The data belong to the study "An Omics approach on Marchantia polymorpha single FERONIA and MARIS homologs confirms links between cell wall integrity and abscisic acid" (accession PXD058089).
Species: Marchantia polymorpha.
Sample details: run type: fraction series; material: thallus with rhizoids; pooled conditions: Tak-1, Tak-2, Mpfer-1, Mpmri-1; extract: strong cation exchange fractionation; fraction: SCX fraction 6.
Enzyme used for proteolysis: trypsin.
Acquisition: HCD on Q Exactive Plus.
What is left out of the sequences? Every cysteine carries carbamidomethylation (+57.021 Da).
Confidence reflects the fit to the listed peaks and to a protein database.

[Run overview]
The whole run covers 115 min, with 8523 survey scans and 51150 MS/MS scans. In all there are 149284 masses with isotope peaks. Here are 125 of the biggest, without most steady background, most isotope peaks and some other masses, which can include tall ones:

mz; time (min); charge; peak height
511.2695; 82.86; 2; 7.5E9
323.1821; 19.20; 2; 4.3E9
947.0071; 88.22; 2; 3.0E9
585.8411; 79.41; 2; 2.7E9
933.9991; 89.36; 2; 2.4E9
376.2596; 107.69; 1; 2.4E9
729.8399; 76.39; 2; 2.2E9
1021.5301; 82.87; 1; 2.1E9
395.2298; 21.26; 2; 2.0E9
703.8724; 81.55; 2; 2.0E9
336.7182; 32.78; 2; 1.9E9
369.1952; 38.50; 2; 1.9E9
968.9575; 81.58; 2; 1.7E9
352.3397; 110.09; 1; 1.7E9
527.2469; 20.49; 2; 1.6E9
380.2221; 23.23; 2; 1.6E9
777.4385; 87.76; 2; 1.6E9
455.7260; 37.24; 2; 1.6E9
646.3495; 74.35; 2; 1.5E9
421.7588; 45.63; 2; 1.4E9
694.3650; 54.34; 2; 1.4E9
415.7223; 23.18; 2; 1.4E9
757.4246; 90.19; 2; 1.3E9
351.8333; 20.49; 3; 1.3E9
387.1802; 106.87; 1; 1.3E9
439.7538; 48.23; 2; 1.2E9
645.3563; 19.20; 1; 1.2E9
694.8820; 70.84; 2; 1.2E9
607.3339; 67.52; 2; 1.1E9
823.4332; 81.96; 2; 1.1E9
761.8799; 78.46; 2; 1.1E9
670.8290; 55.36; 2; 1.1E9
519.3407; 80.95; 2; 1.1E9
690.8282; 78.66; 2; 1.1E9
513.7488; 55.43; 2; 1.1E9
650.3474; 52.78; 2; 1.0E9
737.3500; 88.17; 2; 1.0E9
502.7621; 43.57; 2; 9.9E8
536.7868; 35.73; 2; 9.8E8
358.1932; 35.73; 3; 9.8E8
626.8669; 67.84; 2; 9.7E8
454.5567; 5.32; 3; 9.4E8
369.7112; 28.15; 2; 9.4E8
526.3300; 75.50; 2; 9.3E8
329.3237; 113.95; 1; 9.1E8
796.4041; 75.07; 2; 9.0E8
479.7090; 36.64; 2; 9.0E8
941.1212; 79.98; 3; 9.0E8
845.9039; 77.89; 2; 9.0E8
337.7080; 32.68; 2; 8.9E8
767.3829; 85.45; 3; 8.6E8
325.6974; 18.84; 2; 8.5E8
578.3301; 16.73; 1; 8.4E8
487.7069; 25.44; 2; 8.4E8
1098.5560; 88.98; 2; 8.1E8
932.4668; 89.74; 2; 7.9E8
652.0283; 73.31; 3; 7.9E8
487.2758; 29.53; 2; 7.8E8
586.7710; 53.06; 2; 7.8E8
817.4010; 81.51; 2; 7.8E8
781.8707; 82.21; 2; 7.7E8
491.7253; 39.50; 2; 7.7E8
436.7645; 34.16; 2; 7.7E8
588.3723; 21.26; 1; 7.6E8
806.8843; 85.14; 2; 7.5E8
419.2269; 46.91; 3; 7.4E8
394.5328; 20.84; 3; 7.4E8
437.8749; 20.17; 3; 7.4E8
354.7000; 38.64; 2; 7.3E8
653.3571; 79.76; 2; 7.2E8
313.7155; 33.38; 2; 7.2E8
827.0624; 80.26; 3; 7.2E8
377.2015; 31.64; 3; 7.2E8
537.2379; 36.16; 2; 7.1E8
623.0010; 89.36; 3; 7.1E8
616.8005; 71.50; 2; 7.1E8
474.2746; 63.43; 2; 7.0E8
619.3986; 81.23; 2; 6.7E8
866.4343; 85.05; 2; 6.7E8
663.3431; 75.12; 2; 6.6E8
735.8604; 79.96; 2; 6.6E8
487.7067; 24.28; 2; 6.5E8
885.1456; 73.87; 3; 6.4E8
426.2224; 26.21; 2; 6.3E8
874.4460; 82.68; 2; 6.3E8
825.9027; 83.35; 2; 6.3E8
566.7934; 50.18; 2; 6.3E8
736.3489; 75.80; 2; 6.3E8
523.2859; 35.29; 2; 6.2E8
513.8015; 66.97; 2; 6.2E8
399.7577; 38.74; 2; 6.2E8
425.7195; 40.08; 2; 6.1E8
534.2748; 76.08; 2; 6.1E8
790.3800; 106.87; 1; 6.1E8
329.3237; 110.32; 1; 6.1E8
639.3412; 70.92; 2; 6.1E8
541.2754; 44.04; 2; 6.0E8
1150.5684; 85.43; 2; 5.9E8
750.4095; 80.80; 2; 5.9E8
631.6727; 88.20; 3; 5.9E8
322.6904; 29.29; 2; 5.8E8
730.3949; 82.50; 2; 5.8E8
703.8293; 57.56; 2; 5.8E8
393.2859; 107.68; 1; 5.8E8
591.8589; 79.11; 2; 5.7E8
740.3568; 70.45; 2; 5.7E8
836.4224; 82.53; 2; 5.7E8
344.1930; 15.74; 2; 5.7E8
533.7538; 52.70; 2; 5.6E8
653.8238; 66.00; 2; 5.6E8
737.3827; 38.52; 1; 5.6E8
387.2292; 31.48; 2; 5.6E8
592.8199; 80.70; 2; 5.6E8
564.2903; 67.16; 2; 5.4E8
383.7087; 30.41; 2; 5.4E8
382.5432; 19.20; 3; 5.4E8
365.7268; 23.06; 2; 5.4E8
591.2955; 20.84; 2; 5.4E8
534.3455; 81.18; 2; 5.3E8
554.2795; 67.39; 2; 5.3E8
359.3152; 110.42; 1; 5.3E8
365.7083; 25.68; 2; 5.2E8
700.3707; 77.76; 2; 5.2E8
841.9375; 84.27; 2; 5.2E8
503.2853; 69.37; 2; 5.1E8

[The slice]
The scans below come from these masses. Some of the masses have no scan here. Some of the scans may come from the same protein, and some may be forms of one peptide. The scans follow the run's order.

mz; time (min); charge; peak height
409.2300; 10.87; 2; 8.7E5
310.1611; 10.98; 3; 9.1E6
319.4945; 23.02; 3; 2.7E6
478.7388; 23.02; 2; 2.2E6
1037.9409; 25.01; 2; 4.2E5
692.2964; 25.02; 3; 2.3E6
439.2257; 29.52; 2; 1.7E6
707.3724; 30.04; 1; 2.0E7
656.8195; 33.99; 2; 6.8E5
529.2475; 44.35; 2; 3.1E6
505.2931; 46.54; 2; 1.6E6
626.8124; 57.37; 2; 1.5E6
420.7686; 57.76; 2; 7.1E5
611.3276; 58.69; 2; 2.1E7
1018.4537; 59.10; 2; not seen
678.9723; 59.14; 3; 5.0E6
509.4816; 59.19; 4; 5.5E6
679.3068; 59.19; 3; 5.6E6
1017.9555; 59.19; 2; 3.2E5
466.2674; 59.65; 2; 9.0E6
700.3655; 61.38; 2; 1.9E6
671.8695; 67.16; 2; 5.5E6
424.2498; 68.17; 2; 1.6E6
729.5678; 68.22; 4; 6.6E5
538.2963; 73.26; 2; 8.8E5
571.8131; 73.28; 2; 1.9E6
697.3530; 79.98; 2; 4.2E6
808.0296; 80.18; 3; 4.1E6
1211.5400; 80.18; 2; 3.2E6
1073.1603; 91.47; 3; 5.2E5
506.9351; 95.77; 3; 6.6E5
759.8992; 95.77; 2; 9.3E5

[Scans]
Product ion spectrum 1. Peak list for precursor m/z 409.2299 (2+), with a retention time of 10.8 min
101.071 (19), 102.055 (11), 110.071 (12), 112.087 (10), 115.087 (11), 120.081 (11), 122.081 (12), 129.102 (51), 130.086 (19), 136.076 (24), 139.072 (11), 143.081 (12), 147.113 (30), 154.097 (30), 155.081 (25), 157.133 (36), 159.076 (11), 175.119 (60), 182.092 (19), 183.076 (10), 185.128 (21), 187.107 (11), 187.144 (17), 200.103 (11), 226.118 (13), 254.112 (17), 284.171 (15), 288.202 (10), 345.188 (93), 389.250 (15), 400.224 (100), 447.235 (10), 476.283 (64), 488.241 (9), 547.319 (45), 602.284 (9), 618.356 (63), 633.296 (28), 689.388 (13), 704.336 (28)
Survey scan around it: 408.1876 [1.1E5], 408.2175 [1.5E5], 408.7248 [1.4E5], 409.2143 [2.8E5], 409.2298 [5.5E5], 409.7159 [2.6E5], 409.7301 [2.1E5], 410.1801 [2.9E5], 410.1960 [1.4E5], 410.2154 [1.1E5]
Potential peptides:
  QAAASTLR, 99%
Protein: LAA1-like C-terminal TPR repeats domain-containing protein (Mp_4g20870, A0AAF6BC48)
Fragment matches:
101.071 a1
112.087 imm(R-NH3)
115.087 internal AA-CO
143.081 internal AA
159.076 internal AS
175.119 y1
182.092 b2-H2O
183.076 b2-NH3
200.103 b2
254.112 b3-NH3
288.202 y2
389.250 y3
400.224 precursor-H2O²⁺
476.283 y4
547.319 y5
618.356 y6
689.388 y7

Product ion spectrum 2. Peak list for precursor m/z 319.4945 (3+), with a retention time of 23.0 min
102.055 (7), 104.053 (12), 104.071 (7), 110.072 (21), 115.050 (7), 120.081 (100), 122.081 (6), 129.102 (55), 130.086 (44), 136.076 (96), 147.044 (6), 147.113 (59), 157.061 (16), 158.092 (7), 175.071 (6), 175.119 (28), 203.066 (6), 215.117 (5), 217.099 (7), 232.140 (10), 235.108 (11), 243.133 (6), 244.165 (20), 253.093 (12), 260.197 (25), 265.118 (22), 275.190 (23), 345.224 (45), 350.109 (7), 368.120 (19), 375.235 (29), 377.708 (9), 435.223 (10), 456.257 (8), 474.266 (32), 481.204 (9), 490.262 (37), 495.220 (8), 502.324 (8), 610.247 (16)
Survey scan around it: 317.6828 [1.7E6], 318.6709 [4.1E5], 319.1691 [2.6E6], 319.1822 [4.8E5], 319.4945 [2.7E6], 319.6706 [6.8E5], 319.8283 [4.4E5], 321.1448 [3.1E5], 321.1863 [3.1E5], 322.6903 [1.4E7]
Potential peptides:
  SDDHLEIK, 99%
Protein: Alpha-mannosidase (AXG93_669s1110, A0A176WC57)
Fragment matches:
102.055 imm(E)
110.072 imm(H)
129.102 y1-H2O
130.086 y1-NH3
147.113 y1
175.071 a2
203.066 b2
260.197 y2
368.120 internal DDH
377.708 y6²⁺
435.223 y7²⁺
481.204 internal DDHL
495.220 internal DHLE
502.324 y4

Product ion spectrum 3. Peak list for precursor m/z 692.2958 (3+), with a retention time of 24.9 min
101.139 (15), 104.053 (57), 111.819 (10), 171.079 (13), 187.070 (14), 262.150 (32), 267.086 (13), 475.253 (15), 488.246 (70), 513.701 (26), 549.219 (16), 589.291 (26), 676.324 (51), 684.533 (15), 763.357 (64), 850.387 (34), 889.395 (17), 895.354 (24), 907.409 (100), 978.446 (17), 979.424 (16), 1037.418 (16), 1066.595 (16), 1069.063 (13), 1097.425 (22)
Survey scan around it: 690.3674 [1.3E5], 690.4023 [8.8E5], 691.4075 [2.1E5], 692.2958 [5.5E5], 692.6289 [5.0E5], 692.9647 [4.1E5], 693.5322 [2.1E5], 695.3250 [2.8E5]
Potential peptides:
  MGEVNHDQDAAGSSSTPESR, 90%
Protein: LAA1-like C-terminal TPR repeats domain-containing protein (Mp_4g20870, A0AAF6BC48)
Fragment matches:
104.053 imm(M)
187.070 internal GE
262.150 y2
488.246 y4
513.701 b9²⁺
549.219 b10²⁺
589.291 y5
676.324 y6
763.357 y7
850.387 y8
889.395 y9-H2O
907.409 y9
978.446 y10
1097.425 b10

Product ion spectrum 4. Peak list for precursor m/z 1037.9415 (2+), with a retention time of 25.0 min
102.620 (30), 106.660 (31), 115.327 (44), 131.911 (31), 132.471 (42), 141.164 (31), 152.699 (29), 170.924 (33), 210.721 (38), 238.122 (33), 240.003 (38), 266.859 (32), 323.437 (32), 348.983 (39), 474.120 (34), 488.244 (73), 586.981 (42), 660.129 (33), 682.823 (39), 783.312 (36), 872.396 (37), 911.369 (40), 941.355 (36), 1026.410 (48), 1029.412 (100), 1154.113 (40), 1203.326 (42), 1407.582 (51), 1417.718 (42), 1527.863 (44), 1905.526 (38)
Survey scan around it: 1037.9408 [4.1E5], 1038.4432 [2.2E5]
Potential peptides:
  MGEVNHDQDAAGSSSTPESR, 90%
Protein: LAA1-like C-terminal TPR repeats domain-containing protein (Mp_4g20870, A0AAF6BC48)
Fragment matches:
488.244 y4
783.312 b7
911.369 b8
1026.410 b9
1029.412 precursor-NH3²⁺
1407.582 y14

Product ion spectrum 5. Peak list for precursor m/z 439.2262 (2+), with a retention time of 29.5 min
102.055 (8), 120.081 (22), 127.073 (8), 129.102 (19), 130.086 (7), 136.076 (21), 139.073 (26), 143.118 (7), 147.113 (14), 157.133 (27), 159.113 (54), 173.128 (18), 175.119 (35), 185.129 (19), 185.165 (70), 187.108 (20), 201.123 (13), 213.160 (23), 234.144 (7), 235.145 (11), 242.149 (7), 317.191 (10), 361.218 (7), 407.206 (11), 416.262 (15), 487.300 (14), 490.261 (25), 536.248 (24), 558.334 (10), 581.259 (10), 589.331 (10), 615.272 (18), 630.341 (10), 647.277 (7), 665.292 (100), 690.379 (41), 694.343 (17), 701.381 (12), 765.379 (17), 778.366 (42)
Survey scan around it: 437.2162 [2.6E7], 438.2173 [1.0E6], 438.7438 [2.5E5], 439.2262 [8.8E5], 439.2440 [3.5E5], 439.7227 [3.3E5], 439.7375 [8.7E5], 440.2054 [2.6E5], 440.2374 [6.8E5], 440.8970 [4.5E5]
Potential peptides:
  VLEETMR, 95%
Protein: Alpha-mannosidase (AXG93_669s1110, A0A176WC57)
Fragment matches:
102.055 imm(E)
175.119 y1
185.165 a2
213.160 b2
407.206 y3
536.248 y4
647.277 y5-H2O
665.292 y5

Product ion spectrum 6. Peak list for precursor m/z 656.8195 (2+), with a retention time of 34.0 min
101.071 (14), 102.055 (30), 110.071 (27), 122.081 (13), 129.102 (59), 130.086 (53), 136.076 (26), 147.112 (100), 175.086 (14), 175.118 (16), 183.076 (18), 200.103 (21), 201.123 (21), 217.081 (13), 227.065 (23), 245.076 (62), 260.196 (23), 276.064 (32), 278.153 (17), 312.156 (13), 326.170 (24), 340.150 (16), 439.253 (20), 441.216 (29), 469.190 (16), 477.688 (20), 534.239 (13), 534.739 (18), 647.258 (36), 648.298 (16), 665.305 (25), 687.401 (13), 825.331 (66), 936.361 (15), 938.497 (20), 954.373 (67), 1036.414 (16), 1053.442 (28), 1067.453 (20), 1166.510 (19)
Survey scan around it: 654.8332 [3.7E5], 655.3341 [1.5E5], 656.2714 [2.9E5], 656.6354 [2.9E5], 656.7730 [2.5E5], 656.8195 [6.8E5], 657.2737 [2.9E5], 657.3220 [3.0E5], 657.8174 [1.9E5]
Potential peptides:
  DCVNHAEQVIK, 85%
  anything else, 15%
Protein: LAA1-like C-terminal TPR repeats domain-containing protein (Mp_4g20870, A0AAF6BC48)
Fragment matches:
101.071 imm(Q)
102.055 imm(E)
110.071 imm(H)
129.102 y1-H2O
130.086 y1-NH3
147.112 y1
260.196 y2
276.064 b2
477.688 b8²⁺
648.298 precursor-NH3²⁺
687.401 y6
936.361 b8-H2O
938.497 y8
954.373 b8
1036.414 b9-NH3
1053.442 b9
1166.510 b10

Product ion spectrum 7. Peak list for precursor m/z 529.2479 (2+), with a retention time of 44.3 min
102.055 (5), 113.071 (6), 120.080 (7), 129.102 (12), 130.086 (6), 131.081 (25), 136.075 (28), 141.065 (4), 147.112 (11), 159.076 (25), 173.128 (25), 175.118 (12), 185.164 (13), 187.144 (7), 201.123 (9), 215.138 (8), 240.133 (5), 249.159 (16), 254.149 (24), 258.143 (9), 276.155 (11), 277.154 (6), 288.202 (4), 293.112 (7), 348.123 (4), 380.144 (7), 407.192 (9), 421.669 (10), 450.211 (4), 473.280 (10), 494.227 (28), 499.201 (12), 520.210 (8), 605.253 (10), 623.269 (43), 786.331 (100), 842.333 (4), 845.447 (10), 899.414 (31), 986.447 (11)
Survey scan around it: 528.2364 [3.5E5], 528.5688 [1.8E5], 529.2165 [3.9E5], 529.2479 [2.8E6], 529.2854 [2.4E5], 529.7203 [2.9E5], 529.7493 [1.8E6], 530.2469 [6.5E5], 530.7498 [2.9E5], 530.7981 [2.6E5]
Potential peptides:
  ASLYESMEK, 99%
Protein: Uncharacterized protein (AXG93_891s1010, A0A176VLT1)
Fragment matches:
102.055 imm(E)
129.102 y1-H2O
130.086 y1-NH3
131.081 a2
136.075 imm(Y)
141.065 b2-H2O
147.112 y1
159.076 b2
173.128 internal SL-CO
201.123 internal SL
249.159 internal LY-CO
254.149 b3-H2O
258.143 y2-H2O
276.155 y2
277.154 internal LY
293.112 internal YE
348.123 internal ESM
380.144 internal YES
407.192 y3
450.211 y7²⁺
494.227 y4
605.253 y5-H2O
623.269 y5
786.331 y6
899.414 y7
986.447 y8

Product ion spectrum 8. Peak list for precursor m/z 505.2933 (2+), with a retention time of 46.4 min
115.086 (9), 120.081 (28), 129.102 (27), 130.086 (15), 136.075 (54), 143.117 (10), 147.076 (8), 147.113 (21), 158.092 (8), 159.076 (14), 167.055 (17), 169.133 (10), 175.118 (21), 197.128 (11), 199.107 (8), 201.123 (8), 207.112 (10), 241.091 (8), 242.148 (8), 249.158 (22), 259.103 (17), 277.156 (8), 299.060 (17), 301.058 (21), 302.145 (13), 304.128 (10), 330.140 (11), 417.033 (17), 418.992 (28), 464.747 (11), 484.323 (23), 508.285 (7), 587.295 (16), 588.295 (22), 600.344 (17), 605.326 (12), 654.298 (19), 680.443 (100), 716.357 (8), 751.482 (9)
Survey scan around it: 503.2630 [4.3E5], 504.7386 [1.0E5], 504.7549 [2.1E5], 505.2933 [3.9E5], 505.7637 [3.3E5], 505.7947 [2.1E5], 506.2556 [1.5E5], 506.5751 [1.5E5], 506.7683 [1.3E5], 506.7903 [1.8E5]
Potential peptides:
  GSNAPVPVIR, 90%
Protein: Alpha-mannosidase (AXG93_669s1110, A0A176WC57)
Fragment matches:
158.092 y1-NH3
175.118 y1
241.091 b3-H2O
259.103 b3
302.145 a4
330.140 b4
484.323 y4
680.443 y6
751.482 y7

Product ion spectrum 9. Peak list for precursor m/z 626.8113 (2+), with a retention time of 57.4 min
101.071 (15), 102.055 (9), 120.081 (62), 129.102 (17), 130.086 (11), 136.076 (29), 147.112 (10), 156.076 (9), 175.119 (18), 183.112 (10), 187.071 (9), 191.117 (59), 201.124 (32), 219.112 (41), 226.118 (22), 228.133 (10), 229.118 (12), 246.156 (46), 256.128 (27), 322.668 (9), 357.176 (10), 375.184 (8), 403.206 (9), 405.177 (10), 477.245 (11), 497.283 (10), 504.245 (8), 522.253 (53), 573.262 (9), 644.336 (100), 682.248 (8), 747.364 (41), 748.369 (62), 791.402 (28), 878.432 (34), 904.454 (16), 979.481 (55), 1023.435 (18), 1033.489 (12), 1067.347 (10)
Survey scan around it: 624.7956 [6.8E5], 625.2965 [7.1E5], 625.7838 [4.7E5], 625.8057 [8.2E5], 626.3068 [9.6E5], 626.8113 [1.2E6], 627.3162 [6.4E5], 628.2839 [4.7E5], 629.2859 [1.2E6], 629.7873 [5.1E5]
Potential peptides:
  SSVTSFPSVDAR, 98%
Protein: LAA1-like C-terminal TPR repeats domain-containing protein (Mp_4g20870, A0AAF6BC48)
Fragment matches:
120.081 imm(F)
175.119 y1
183.112 internal VT-H2O
187.071 internal DA
201.124 internal VT
246.156 y2
256.128 b3-H2O
322.668 y6²⁺
357.176 b4-H2O
375.184 b4
644.336 y6
791.402 y7
878.432 y8
979.481 y9

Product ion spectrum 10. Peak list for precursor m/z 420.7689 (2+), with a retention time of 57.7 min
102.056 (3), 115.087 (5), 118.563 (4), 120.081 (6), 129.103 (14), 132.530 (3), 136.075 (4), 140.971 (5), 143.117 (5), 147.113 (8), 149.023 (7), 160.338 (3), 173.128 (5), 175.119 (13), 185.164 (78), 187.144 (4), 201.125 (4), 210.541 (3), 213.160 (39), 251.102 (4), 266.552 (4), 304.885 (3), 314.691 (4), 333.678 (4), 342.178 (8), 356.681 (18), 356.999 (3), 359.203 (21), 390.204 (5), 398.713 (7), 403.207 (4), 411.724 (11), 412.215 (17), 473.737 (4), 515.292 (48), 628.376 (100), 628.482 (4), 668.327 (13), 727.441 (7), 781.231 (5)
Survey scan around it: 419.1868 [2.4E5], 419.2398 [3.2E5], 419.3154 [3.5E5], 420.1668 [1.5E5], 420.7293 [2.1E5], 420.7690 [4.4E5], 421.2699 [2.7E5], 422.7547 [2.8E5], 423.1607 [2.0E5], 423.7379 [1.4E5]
Potential peptides:
  LVLGVPSR, 98%
Protein: LAA1-like C-terminal TPR repeats domain-containing protein (Mp_4g20870, A0AAF6BC48)
Fragment matches:
175.119 y1
185.164 a2
213.160 b2
314.691 y6²⁺
342.178 y3-NH3
359.203 y3
515.292 y5
628.376 y6
727.441 y7

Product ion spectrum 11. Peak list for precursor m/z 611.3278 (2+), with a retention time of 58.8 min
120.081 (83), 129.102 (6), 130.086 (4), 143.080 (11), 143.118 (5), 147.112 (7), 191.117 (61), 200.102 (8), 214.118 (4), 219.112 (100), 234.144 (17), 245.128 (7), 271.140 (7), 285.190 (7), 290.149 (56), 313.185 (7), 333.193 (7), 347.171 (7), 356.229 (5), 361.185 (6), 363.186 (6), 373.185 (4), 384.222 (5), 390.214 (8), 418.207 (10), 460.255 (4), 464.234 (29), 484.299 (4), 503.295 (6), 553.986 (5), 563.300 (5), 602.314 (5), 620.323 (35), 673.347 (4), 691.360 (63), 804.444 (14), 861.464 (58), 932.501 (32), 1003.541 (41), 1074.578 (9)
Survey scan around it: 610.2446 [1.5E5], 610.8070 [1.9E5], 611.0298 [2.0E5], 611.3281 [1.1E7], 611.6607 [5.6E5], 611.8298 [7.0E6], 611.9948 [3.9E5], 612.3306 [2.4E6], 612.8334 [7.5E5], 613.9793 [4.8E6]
Potential peptides:
  FAAAGIAGVTESK, 99%
Protein: Uncharacterized protein (AXG93_891s1010, A0A176VLT1)
Fragment matches:
120.081 imm(F)
129.102 y1-H2O
130.086 y1-NH3
143.080 internal AA
147.112 y1
191.117 a2
200.102 internal AAG
214.118 internal AAA
219.112 b2
234.144 y2
271.140 internal AAAG
290.149 b3
313.185 internal AAGI
333.193 a4
361.185 b4
363.186 y3
390.214 a5
418.207 b5
464.234 y4
563.300 y5
602.314 precursor-H2O²⁺
620.323 y6
673.347 y7-H2O
691.360 y7
804.444 y8
861.464 y9
932.501 y10
1003.541 y11
1074.578 y12

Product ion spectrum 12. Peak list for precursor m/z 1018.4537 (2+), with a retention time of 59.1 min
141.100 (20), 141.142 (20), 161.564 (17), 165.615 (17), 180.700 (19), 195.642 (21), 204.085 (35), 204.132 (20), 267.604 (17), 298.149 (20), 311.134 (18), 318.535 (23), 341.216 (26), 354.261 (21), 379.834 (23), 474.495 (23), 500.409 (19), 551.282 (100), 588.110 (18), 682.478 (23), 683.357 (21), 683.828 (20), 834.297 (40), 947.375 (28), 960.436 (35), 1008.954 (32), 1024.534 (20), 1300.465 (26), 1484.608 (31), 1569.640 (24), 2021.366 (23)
Potential peptides:
  DSHSDEYLHTDLAPSYGK at M+1, 70%
  anything else, 30%
Protein: Uncharacterized protein (MARPO_0465s0001, A0A2R6VYS1), if the peptide is right
Fragment matches:
204.132 y2
551.282 y5
834.297 b7
947.375 b8
960.436 y17²⁺
1008.954 precursor-H2O²⁺
1484.608 b13

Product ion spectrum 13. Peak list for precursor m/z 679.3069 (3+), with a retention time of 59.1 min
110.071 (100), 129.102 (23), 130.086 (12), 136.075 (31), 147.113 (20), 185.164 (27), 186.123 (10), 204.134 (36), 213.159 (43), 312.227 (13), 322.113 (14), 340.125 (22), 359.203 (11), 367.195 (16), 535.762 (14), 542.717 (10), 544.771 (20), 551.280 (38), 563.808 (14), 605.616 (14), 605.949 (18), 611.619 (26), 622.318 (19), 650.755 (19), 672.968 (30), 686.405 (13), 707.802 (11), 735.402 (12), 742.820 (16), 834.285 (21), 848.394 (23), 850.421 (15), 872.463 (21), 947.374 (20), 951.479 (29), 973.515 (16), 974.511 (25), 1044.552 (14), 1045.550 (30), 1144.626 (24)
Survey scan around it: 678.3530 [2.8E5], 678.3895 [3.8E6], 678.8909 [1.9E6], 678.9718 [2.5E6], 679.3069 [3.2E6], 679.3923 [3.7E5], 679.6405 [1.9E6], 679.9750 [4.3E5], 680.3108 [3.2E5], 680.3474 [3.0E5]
Potential peptides:
  DSHSDEYLHTDLAPSYGK at M+1, 99%
Protein: Uncharacterized protein (MARPO_0465s0001, A0A2R6VYS1)
Fragment matches:
110.071 imm(H)
129.102 y1-H2O
130.086 y1-NH3
136.075 imm(Y)
147.113 y1
186.123 y2-H2O
204.134 y2
322.113 b3-H2O
340.125 b3
359.203 y7-H2O²⁺
367.195 y3
535.762 y10-H2O²⁺
542.717 b9²⁺
544.771 y10²⁺
551.280 y5
611.619 y16³⁺
622.318 y6
650.755 b11²⁺
672.968 precursor-H2O³⁺
735.402 y7
742.820 b13²⁺
834.285 b7
848.394 y15²⁺
850.421 y8
947.374 b8
951.479 y9

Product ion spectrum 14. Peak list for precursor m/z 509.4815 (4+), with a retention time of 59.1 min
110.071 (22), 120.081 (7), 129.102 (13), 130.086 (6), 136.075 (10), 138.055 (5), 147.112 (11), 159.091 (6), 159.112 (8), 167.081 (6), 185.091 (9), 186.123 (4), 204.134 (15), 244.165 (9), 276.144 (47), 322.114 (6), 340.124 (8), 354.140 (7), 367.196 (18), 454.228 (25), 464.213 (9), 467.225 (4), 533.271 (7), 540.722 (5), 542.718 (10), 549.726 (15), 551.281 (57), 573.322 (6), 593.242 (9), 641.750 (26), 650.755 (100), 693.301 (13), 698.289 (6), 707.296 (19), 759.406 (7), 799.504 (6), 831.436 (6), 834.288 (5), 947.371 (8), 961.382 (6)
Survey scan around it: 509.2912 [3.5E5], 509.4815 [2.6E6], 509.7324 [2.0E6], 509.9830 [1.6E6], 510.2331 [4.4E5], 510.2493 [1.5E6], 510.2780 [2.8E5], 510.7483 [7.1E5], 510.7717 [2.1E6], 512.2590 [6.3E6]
Potential peptides:
  DSHSDEYLHTDLAPSYGK, 99%
Protein: Uncharacterized protein (MARPO_0465s0001, A0A2R6VYS1)
Fragment matches:
110.071 imm(H)
129.102 y1-H2O
130.086 y1-NH3
136.075 imm(Y)
147.112 y1
167.081 internal PS-H2O
185.091 internal PS
186.123 y2-H2O
204.134 y2
276.144 y5²⁺
322.114 b3-H2O
340.124 b3
354.140 internal HTD
367.196 y3
454.228 y4
467.225 internal LHTD
533.271 y5-H2O
542.718 b9²⁺
551.281 y5
593.242 b10²⁺
641.750 b11-H2O²⁺
650.755 b11²⁺
698.289 b12-H2O²⁺
707.296 b12²⁺
834.288 b7
947.371 b8

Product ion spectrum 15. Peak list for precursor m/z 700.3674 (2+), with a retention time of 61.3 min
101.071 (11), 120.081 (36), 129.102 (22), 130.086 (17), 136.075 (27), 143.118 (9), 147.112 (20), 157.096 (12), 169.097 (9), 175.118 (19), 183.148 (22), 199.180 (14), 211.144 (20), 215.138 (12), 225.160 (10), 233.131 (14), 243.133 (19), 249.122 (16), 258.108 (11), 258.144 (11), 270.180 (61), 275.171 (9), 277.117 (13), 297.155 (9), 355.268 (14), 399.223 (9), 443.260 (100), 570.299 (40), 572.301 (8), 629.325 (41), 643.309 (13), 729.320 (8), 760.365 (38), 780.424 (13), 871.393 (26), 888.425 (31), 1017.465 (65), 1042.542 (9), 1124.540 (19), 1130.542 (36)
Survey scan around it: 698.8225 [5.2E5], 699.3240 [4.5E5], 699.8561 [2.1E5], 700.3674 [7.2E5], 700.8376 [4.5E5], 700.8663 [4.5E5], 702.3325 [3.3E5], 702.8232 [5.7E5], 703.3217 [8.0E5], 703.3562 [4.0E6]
Potential peptides:
  VGIIEQMGEPAQK, 99%
Protein: LAA1-like C-terminal TPR repeats domain-containing protein (Mp_4g20870, A0AAF6BC48)
Fragment matches:
101.071 imm(Q)
129.102 a2
130.086 y1-NH3
147.112 y1
157.096 b2
169.097 internal PA
215.138 internal IE-CO
243.133 internal IE
258.108 internal EQ
258.144 y2-NH3
270.180 b3
275.171 y2
297.155 internal PAQ
443.260 y4
572.301 y5
629.325 y6
760.365 y7
871.393 y8-NH3
888.425 y8
1017.465 y9
1130.542 y10

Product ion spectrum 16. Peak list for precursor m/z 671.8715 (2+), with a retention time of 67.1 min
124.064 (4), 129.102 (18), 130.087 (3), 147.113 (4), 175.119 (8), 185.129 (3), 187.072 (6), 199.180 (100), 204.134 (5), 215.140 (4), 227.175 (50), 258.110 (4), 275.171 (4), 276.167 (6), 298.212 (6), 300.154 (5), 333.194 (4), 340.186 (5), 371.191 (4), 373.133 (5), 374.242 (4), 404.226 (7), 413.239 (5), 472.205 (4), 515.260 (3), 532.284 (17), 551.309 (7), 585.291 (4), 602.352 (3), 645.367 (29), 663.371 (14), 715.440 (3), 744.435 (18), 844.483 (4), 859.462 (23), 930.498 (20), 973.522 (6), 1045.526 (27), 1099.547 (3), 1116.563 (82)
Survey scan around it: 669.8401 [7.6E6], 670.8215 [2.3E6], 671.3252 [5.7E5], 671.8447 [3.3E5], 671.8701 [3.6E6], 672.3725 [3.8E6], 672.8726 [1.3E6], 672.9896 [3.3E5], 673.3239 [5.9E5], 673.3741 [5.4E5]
Potential peptides:
  LIADADVLQQTR, 99%
Protein: Uncharacterized protein (MARPO_0465s0001, A0A2R6VYS1)
Fragment matches:
175.119 y1
185.129 internal IA
187.072 internal AD
199.180 a2
227.175 b2
258.110 internal ADA
276.167 y2
298.212 b3
300.154 internal IAD
371.191 internal IADA
373.133 internal ADAD
404.226 y3
413.239 b4
515.260 y4-NH3
532.284 y4
645.367 y5
744.435 y6
859.462 y7
930.498 y8
1045.526 y9
1116.563 y10

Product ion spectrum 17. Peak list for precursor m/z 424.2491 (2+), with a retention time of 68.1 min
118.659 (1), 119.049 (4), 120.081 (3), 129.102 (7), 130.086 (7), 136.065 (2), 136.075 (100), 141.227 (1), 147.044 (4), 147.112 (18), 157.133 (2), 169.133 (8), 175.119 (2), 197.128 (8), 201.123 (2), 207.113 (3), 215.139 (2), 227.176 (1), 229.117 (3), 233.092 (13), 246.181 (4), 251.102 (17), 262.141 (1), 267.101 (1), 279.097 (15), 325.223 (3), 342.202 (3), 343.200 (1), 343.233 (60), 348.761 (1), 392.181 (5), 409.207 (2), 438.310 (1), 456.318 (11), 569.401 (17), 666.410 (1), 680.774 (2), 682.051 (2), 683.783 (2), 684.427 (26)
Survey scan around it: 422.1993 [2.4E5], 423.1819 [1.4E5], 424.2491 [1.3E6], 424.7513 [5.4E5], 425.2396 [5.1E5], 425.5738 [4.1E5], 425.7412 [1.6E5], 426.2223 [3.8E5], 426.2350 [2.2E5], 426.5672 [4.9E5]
Potential peptides:
  YDLLPVK, 99%
Protein: Alpha-mannosidase (AXG93_669s1110, A0A176WC57)
Fragment matches:
129.102 y1-H2O
130.086 y1-NH3
136.075 imm(Y)
147.112 y1
169.133 internal PV-CO
197.128 internal PV
201.123 internal DL-CO
227.176 internal LL
229.117 internal DL
246.181 y2
251.102 a2
279.097 b2
325.223 y3-H2O
342.202 internal DLL
343.233 y3
392.181 b3
456.318 y4
569.401 y5
684.427 y6

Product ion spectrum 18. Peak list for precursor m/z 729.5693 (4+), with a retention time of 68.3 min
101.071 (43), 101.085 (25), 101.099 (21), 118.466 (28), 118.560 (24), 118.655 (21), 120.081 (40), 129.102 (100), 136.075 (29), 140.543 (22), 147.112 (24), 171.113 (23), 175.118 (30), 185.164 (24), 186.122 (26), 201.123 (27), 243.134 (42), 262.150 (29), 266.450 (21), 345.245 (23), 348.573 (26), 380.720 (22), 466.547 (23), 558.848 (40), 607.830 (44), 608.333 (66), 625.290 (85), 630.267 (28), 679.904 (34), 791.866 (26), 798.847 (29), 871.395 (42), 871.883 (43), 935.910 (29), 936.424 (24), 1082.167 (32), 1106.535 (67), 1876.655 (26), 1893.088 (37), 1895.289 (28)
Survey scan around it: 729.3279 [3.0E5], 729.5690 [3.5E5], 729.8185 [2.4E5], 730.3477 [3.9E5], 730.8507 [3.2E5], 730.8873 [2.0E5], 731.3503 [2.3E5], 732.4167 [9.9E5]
Potential peptides:
  GKDVDDGGDGQECSMEKPGDVLSFESR at M+1, 90%
Protein: LAA1-like C-terminal TPR repeats domain-containing protein (Mp_4g20870, A0AAF6BC48)
Fragment matches:
101.071 imm(Q)
120.081 imm(F)
175.118 y1
186.122 b2
262.150 y2
625.290 y5
630.267 b6
871.395 y15²⁺
935.910 y16²⁺
1106.535 y10

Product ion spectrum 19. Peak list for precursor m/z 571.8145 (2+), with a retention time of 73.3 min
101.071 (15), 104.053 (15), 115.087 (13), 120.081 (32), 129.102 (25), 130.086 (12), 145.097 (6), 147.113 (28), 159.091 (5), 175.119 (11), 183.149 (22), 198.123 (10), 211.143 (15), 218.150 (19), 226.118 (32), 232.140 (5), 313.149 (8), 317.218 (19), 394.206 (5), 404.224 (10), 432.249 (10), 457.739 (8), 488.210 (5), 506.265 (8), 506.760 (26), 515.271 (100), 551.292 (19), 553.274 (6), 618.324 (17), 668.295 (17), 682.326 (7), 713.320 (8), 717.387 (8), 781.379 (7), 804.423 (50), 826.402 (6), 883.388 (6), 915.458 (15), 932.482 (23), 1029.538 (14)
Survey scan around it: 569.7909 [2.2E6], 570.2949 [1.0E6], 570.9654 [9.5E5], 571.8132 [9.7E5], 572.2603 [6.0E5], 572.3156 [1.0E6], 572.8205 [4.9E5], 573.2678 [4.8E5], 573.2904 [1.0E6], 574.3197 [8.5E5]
Potential peptides:
  LPQSVWDVAK, 99%
Protein: LAA1-like C-terminal TPR repeats domain-containing protein (Mp_4g20870, A0AAF6BC48)
Fragment matches:
101.071 imm(Q)
129.102 y1-H2O
130.086 y1-NH3
147.113 y1
159.091 imm(W)
183.149 a2
198.123 internal PQ-CO
211.143 b2
218.150 y2
226.118 internal PQ
313.149 internal PQS
317.218 y3
394.206 y7-NH3²⁺
432.249 y4
457.739 y8-H2O²⁺
488.210 internal SVWD
506.265 y9-H2O²⁺
506.760 y9-NH3²⁺
515.271 y9²⁺
618.324 y5
713.320 internal PQSVWD
717.387 y6
804.423 y7
826.402 b7
915.458 y8-NH3
932.482 y8
1029.538 y9

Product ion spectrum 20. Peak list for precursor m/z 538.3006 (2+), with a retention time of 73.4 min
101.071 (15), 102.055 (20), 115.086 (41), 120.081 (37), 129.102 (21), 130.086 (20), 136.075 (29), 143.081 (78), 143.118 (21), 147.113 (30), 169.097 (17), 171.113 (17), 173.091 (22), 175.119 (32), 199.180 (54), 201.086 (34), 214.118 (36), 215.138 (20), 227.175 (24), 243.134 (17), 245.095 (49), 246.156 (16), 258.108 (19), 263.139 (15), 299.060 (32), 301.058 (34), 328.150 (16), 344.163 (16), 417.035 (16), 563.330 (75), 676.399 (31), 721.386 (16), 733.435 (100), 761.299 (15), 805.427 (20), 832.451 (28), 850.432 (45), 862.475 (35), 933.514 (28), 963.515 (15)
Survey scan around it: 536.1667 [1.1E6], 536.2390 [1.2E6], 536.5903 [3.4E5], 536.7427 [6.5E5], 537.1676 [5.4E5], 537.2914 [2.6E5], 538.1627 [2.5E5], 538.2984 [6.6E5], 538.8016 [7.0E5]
Potential peptides:
  AAAEGLGFLAR, 99%
Protein: LAA1-like C-terminal TPR repeats domain-containing protein (Mp_4g20870, A0AAF6BC48)
Fragment matches:
102.055 imm(E)
115.086 a2
120.081 imm(F)
143.081 b2
175.119 y1
214.118 b3
246.156 y2
258.108 internal AEG
563.330 y5
733.435 y7
862.475 y8
933.514 y9

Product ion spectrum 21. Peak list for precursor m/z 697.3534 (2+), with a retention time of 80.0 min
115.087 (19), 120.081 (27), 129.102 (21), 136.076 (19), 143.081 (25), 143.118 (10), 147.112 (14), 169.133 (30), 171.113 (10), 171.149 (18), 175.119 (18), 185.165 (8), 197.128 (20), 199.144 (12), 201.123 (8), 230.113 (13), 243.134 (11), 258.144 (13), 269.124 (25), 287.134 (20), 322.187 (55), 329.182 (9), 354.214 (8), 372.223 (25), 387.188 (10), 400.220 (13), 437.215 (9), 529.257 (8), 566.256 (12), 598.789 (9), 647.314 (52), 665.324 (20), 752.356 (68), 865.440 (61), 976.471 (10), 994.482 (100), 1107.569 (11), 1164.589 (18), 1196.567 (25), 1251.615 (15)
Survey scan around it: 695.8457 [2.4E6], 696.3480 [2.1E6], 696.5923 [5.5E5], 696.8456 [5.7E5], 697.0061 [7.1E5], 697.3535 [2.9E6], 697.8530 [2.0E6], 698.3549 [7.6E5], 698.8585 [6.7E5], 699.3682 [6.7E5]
Potential peptides:
  AASGIELSVEDFR, 99%
Protein: LAA1-like C-terminal TPR repeats domain-containing protein (Mp_4g20870, A0AAF6BC48)
Fragment matches:
115.087 a2
120.081 imm(F)
143.081 b2
143.118 internal GI-CO
171.113 internal GI
175.119 y1
201.123 internal LS
230.113 b3
243.134 internal IE
258.144 internal SGI
269.124 b4-H2O
287.134 b4
322.187 y2
329.182 internal ASGI
372.223 a5
387.188 internal SGIE
400.220 b5
437.215 y3
529.257 b6
566.256 y4
647.314 y5-H2O
665.324 y5
752.356 y6
865.440 y7
976.471 y8-H2O
994.482 y8
1107.569 y9
1164.589 y10
1251.615 y11

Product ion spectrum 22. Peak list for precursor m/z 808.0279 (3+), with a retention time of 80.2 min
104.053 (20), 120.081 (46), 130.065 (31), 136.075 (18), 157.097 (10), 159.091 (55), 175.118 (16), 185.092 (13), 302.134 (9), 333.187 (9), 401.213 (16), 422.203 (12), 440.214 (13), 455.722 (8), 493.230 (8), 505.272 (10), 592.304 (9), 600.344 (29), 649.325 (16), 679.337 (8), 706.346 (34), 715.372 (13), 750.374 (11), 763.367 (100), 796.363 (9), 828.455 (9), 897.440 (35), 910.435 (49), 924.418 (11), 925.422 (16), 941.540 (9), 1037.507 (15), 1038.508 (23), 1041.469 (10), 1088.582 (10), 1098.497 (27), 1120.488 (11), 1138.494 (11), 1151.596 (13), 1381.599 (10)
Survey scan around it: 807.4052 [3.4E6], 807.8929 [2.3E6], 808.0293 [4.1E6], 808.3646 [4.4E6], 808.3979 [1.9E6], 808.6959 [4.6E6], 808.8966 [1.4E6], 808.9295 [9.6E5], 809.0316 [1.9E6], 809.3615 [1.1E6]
Potential peptides:
  SPPSAPAAAADDSWGMFGGGSTAASR, 99%
Protein: Uncharacterized protein (AXG93_891s1010, A0A176VLT1)
Fragment matches:
104.053 imm(M)
120.081 imm(F)
157.097 a2
159.091 imm(W)
175.118 y1
185.092 b2
333.187 y3
422.203 b5-H2O
440.214 b5
455.722 y10²⁺
505.272 y5
592.304 y6
649.325 y7
679.337 b8
706.346 y8
750.374 b9
763.367 y9
910.435 y10
1041.469 y11
1098.497 y12
1120.488 b13-H2O
1138.494 b13
1381.599 b15

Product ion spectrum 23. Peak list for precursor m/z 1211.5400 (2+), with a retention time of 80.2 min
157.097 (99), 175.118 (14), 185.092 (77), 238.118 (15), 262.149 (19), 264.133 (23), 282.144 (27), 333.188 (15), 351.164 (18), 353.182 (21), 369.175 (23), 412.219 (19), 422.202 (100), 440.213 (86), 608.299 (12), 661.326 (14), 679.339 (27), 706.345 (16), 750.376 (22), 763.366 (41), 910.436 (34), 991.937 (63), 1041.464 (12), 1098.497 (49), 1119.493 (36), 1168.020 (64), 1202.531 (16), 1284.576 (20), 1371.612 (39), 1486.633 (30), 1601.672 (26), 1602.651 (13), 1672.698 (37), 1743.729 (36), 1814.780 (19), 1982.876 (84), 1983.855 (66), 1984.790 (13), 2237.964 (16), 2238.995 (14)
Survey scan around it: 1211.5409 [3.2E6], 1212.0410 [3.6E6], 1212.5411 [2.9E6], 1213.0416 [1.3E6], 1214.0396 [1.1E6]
The same neutral mass as scan 22, at another charge and at about the same time. Shared peaks include scan 22's b8, b9, y1, y3, y8, y9, y10 and y12.
Potential peptides:
  SPPSAPAAAADDSWGMFGGGSTAASR, 99%
Protein: Uncharacterized protein (AXG93_891s1010, A0A176VLT1)
Fragment matches:
157.097 a2
175.118 y1
185.092 b2
262.149 y2
264.133 b3-H2O
282.144 b3
333.188 y3
351.164 b4-H2O
353.182 internal PPSA
369.175 b4
412.219 a5
422.202 b5-H2O
440.213 b5
608.299 b7
661.326 b8-H2O
679.339 b8
706.345 y8
750.376 b9
763.366 y9
910.436 y10
991.937 y21²⁺
1098.497 y12
1119.493 y24²⁺
1168.020 y25²⁺
1202.531 precursor-H2O²⁺
1284.576 y13
1371.612 y14
1486.633 y15
1601.672 y16
1672.698 y17
1743.729 y18
1814.780 y19
1982.876 y21
2237.964 y24

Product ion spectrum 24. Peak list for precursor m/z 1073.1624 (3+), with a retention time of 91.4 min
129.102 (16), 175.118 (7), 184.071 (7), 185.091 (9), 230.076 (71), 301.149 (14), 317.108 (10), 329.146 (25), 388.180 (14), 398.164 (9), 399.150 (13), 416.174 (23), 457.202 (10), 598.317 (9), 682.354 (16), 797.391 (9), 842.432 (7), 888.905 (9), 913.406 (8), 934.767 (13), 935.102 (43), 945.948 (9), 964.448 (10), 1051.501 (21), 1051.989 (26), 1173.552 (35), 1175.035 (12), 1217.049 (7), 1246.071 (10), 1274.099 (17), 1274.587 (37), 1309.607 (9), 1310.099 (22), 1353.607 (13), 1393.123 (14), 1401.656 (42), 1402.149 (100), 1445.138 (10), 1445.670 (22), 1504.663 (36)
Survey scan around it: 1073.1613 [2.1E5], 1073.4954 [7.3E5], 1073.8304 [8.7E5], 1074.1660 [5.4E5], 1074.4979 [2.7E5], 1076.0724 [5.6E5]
Potential peptides:
  NN(deam)VSPSAGGSPFPDISGKPSSSFSDDVFGFGR, 75%
  N(deam)NVSPSAGGSPFPDISGKPSSSFSDDVFGFGR, 10%
Protein: Uncharacterized protein (AXG93_891s1010, A0A176VLT1)
Fragment matches for the leading candidate:
175.118 y1
185.091 internal SP
230.076 b2
301.149 a3
329.146 b3
388.180 a4
398.164 b4-H2O
399.150 b4-NH3
416.174 b4
457.202 internal PSAGGS
598.317 internal PDISGK
682.354 y6
797.391 y7
888.905 y17²⁺
1051.501 y20²⁺
1173.552 y22²⁺
1217.049 y23²⁺
1274.099 y25²⁺
1309.607 y26²⁺
1310.099 y26²⁺ isotope
1393.123 y28-NH3²⁺
1401.656 y28²⁺
1402.149 y28²⁺ isotope
1504.663 y14

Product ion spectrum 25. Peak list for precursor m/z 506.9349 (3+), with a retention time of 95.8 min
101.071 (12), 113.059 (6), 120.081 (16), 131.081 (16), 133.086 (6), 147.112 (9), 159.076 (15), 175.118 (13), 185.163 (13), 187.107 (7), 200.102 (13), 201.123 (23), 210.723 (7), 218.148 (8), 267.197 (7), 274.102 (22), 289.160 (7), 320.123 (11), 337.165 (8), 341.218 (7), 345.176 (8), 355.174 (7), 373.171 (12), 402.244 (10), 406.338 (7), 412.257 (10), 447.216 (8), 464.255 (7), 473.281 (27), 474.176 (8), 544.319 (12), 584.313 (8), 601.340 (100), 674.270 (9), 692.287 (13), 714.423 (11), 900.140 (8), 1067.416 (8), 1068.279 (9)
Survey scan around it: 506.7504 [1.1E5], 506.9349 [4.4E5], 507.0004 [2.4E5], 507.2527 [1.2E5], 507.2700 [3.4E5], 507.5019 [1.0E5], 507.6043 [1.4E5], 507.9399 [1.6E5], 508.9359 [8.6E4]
Potential peptides:
  SADVFGDLLGAALNR, 99%
Protein: Uncharacterized protein (AXG93_891s1010, A0A176VLT1)
Fragment matches:
120.081 imm(F)
131.081 a2
159.076 b2
175.118 y1
200.102 internal GAA
274.102 b3
289.160 y2
320.123 internal FGD
345.176 a4
373.171 b4
402.244 y3
473.281 y4
544.319 y5
584.313 y6-NH3
601.340 y6
674.270 b7-H2O
692.287 b7
714.423 y7

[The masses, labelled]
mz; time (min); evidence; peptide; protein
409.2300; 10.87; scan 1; QAAASTLR; LAA1-like C-terminal TPR repeats domain-containing protein (A0AAF6BC48)
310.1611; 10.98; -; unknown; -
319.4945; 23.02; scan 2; SDDHLEIK; Alpha-mannosidase (A0A176WC57)
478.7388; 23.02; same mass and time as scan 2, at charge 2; SDDHLEIK; Alpha-mannosidase (A0A176WC57)
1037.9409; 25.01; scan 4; MGEVNHDQDAAGSSSTPESR; LAA1-like C-terminal TPR repeats domain-containing protein (A0AAF6BC48)
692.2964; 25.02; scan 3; MGEVNHDQDAAGSSSTPESR; LAA1-like C-terminal TPR repeats domain-containing protein (A0AAF6BC48)
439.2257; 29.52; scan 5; VLEETMR; Alpha-mannosidase (A0A176WC57)
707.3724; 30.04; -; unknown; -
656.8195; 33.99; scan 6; DCVNHAEQVIK; LAA1-like C-terminal TPR repeats domain-containing protein (A0AAF6BC48)
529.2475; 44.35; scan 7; ASLYESMEK; Uncharacterized protein (A0A176VLT1)
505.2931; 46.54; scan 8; GSNAPVPVIR; Alpha-mannosidase (A0A176WC57)
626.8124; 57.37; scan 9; SSVTSFPSVDAR; LAA1-like C-terminal TPR repeats domain-containing protein (A0AAF6BC48)
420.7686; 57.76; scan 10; LVLGVPSR; LAA1-like C-terminal TPR repeats domain-containing protein (A0AAF6BC48)
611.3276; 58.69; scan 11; FAAAGIAGVTESK; Uncharacterized protein (A0A176VLT1)
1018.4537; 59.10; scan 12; DSHSDEYLHTDLAPSYGK at M+1 (uncertain); Uncharacterized protein (A0A2R6VYS1), if the peptide is right
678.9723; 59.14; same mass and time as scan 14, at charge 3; DSHSDEYLHTDLAPSYGK; Uncharacterized protein (A0A2R6VYS1)
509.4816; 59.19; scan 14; DSHSDEYLHTDLAPSYGK; Uncharacterized protein (A0A2R6VYS1)
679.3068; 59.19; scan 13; DSHSDEYLHTDLAPSYGK at M+1; Uncharacterized protein (A0A2R6VYS1)
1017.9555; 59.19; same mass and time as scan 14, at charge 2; DSHSDEYLHTDLAPSYGK; Uncharacterized protein (A0A2R6VYS1)
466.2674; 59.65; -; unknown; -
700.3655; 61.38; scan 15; VGIIEQMGEPAQK; LAA1-like C-terminal TPR repeats domain-containing protein (A0AAF6BC48)
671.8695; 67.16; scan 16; LIADADVLQQTR; Uncharacterized protein (A0A2R6VYS1)
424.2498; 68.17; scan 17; YDLLPVK; Alpha-mannosidase (A0A176WC57)
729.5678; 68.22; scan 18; GKDVDDGGDGQECSMEKPGDVLSFESR at M+1; LAA1-like C-terminal TPR repeats domain-containing protein (A0AAF6BC48)
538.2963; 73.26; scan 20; AAAEGLGFLAR; LAA1-like C-terminal TPR repeats domain-containing protein (A0AAF6BC48)
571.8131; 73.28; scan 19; LPQSVWDVAK; LAA1-like C-terminal TPR repeats domain-containing protein (A0AAF6BC48)
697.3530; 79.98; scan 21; AASGIELSVEDFR; LAA1-like C-terminal TPR repeats domain-containing protein (A0AAF6BC48)
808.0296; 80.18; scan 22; SPPSAPAAAADDSWGMFGGGSTAASR; Uncharacterized protein (A0A176VLT1)
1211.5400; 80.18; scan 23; SPPSAPAAAADDSWGMFGGGSTAASR; Uncharacterized protein (A0A176VLT1)
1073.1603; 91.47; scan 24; NN(deam)VSPSAGGSPFPDISGKPSSSFSDDVFGFGR (site uncertain); Uncharacterized protein (A0A176VLT1)
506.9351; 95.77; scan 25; SADVFGDLLGAALNR; Uncharacterized protein (A0A176VLT1)
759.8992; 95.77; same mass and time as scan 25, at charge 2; SADVFGDLLGAALNR; Uncharacterized protein (A0A176VLT1)

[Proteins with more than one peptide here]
- Scans 1, 3, 4, 6, 9, 10, 15, 18, 19, 20 and 21: 10 peptides of LAA1-like C-terminal TPR repeats domain-containing protein (Mp_4g20870, A0AAF6BC48). These scans cover residues 359-371, 500-517, 846-856, 1053-1060, 1475-1487, 1510-1521, 1725-1735, 2122-2141 and 2231-2257 of its 2295 residues.
- Scans 2, 5, 8 and 17: 4 peptides of Alpha-mannosidase (AXG93_669s1110, A0A176WC57). These scans cover residues 514-520, 629-635, 760-767 and 848-857 of its 1187 residues.
- Scans 7, 11, 22, 23, 24 and 25: 5 peptides of Uncharacterized protein (AXG93_891s1010, A0A176VLT1). These scans cover residues 151-178, 228-259, 353-378 and 481-489 of its 587 residues.
- Scans 13, 14 and 16: 2 peptides of Uncharacterized protein (MARPO_0465s0001, A0A2R6VYS1). These scans cover residues 34-51 and 138-149 of its 261 residues. Scan 12 may belong here too.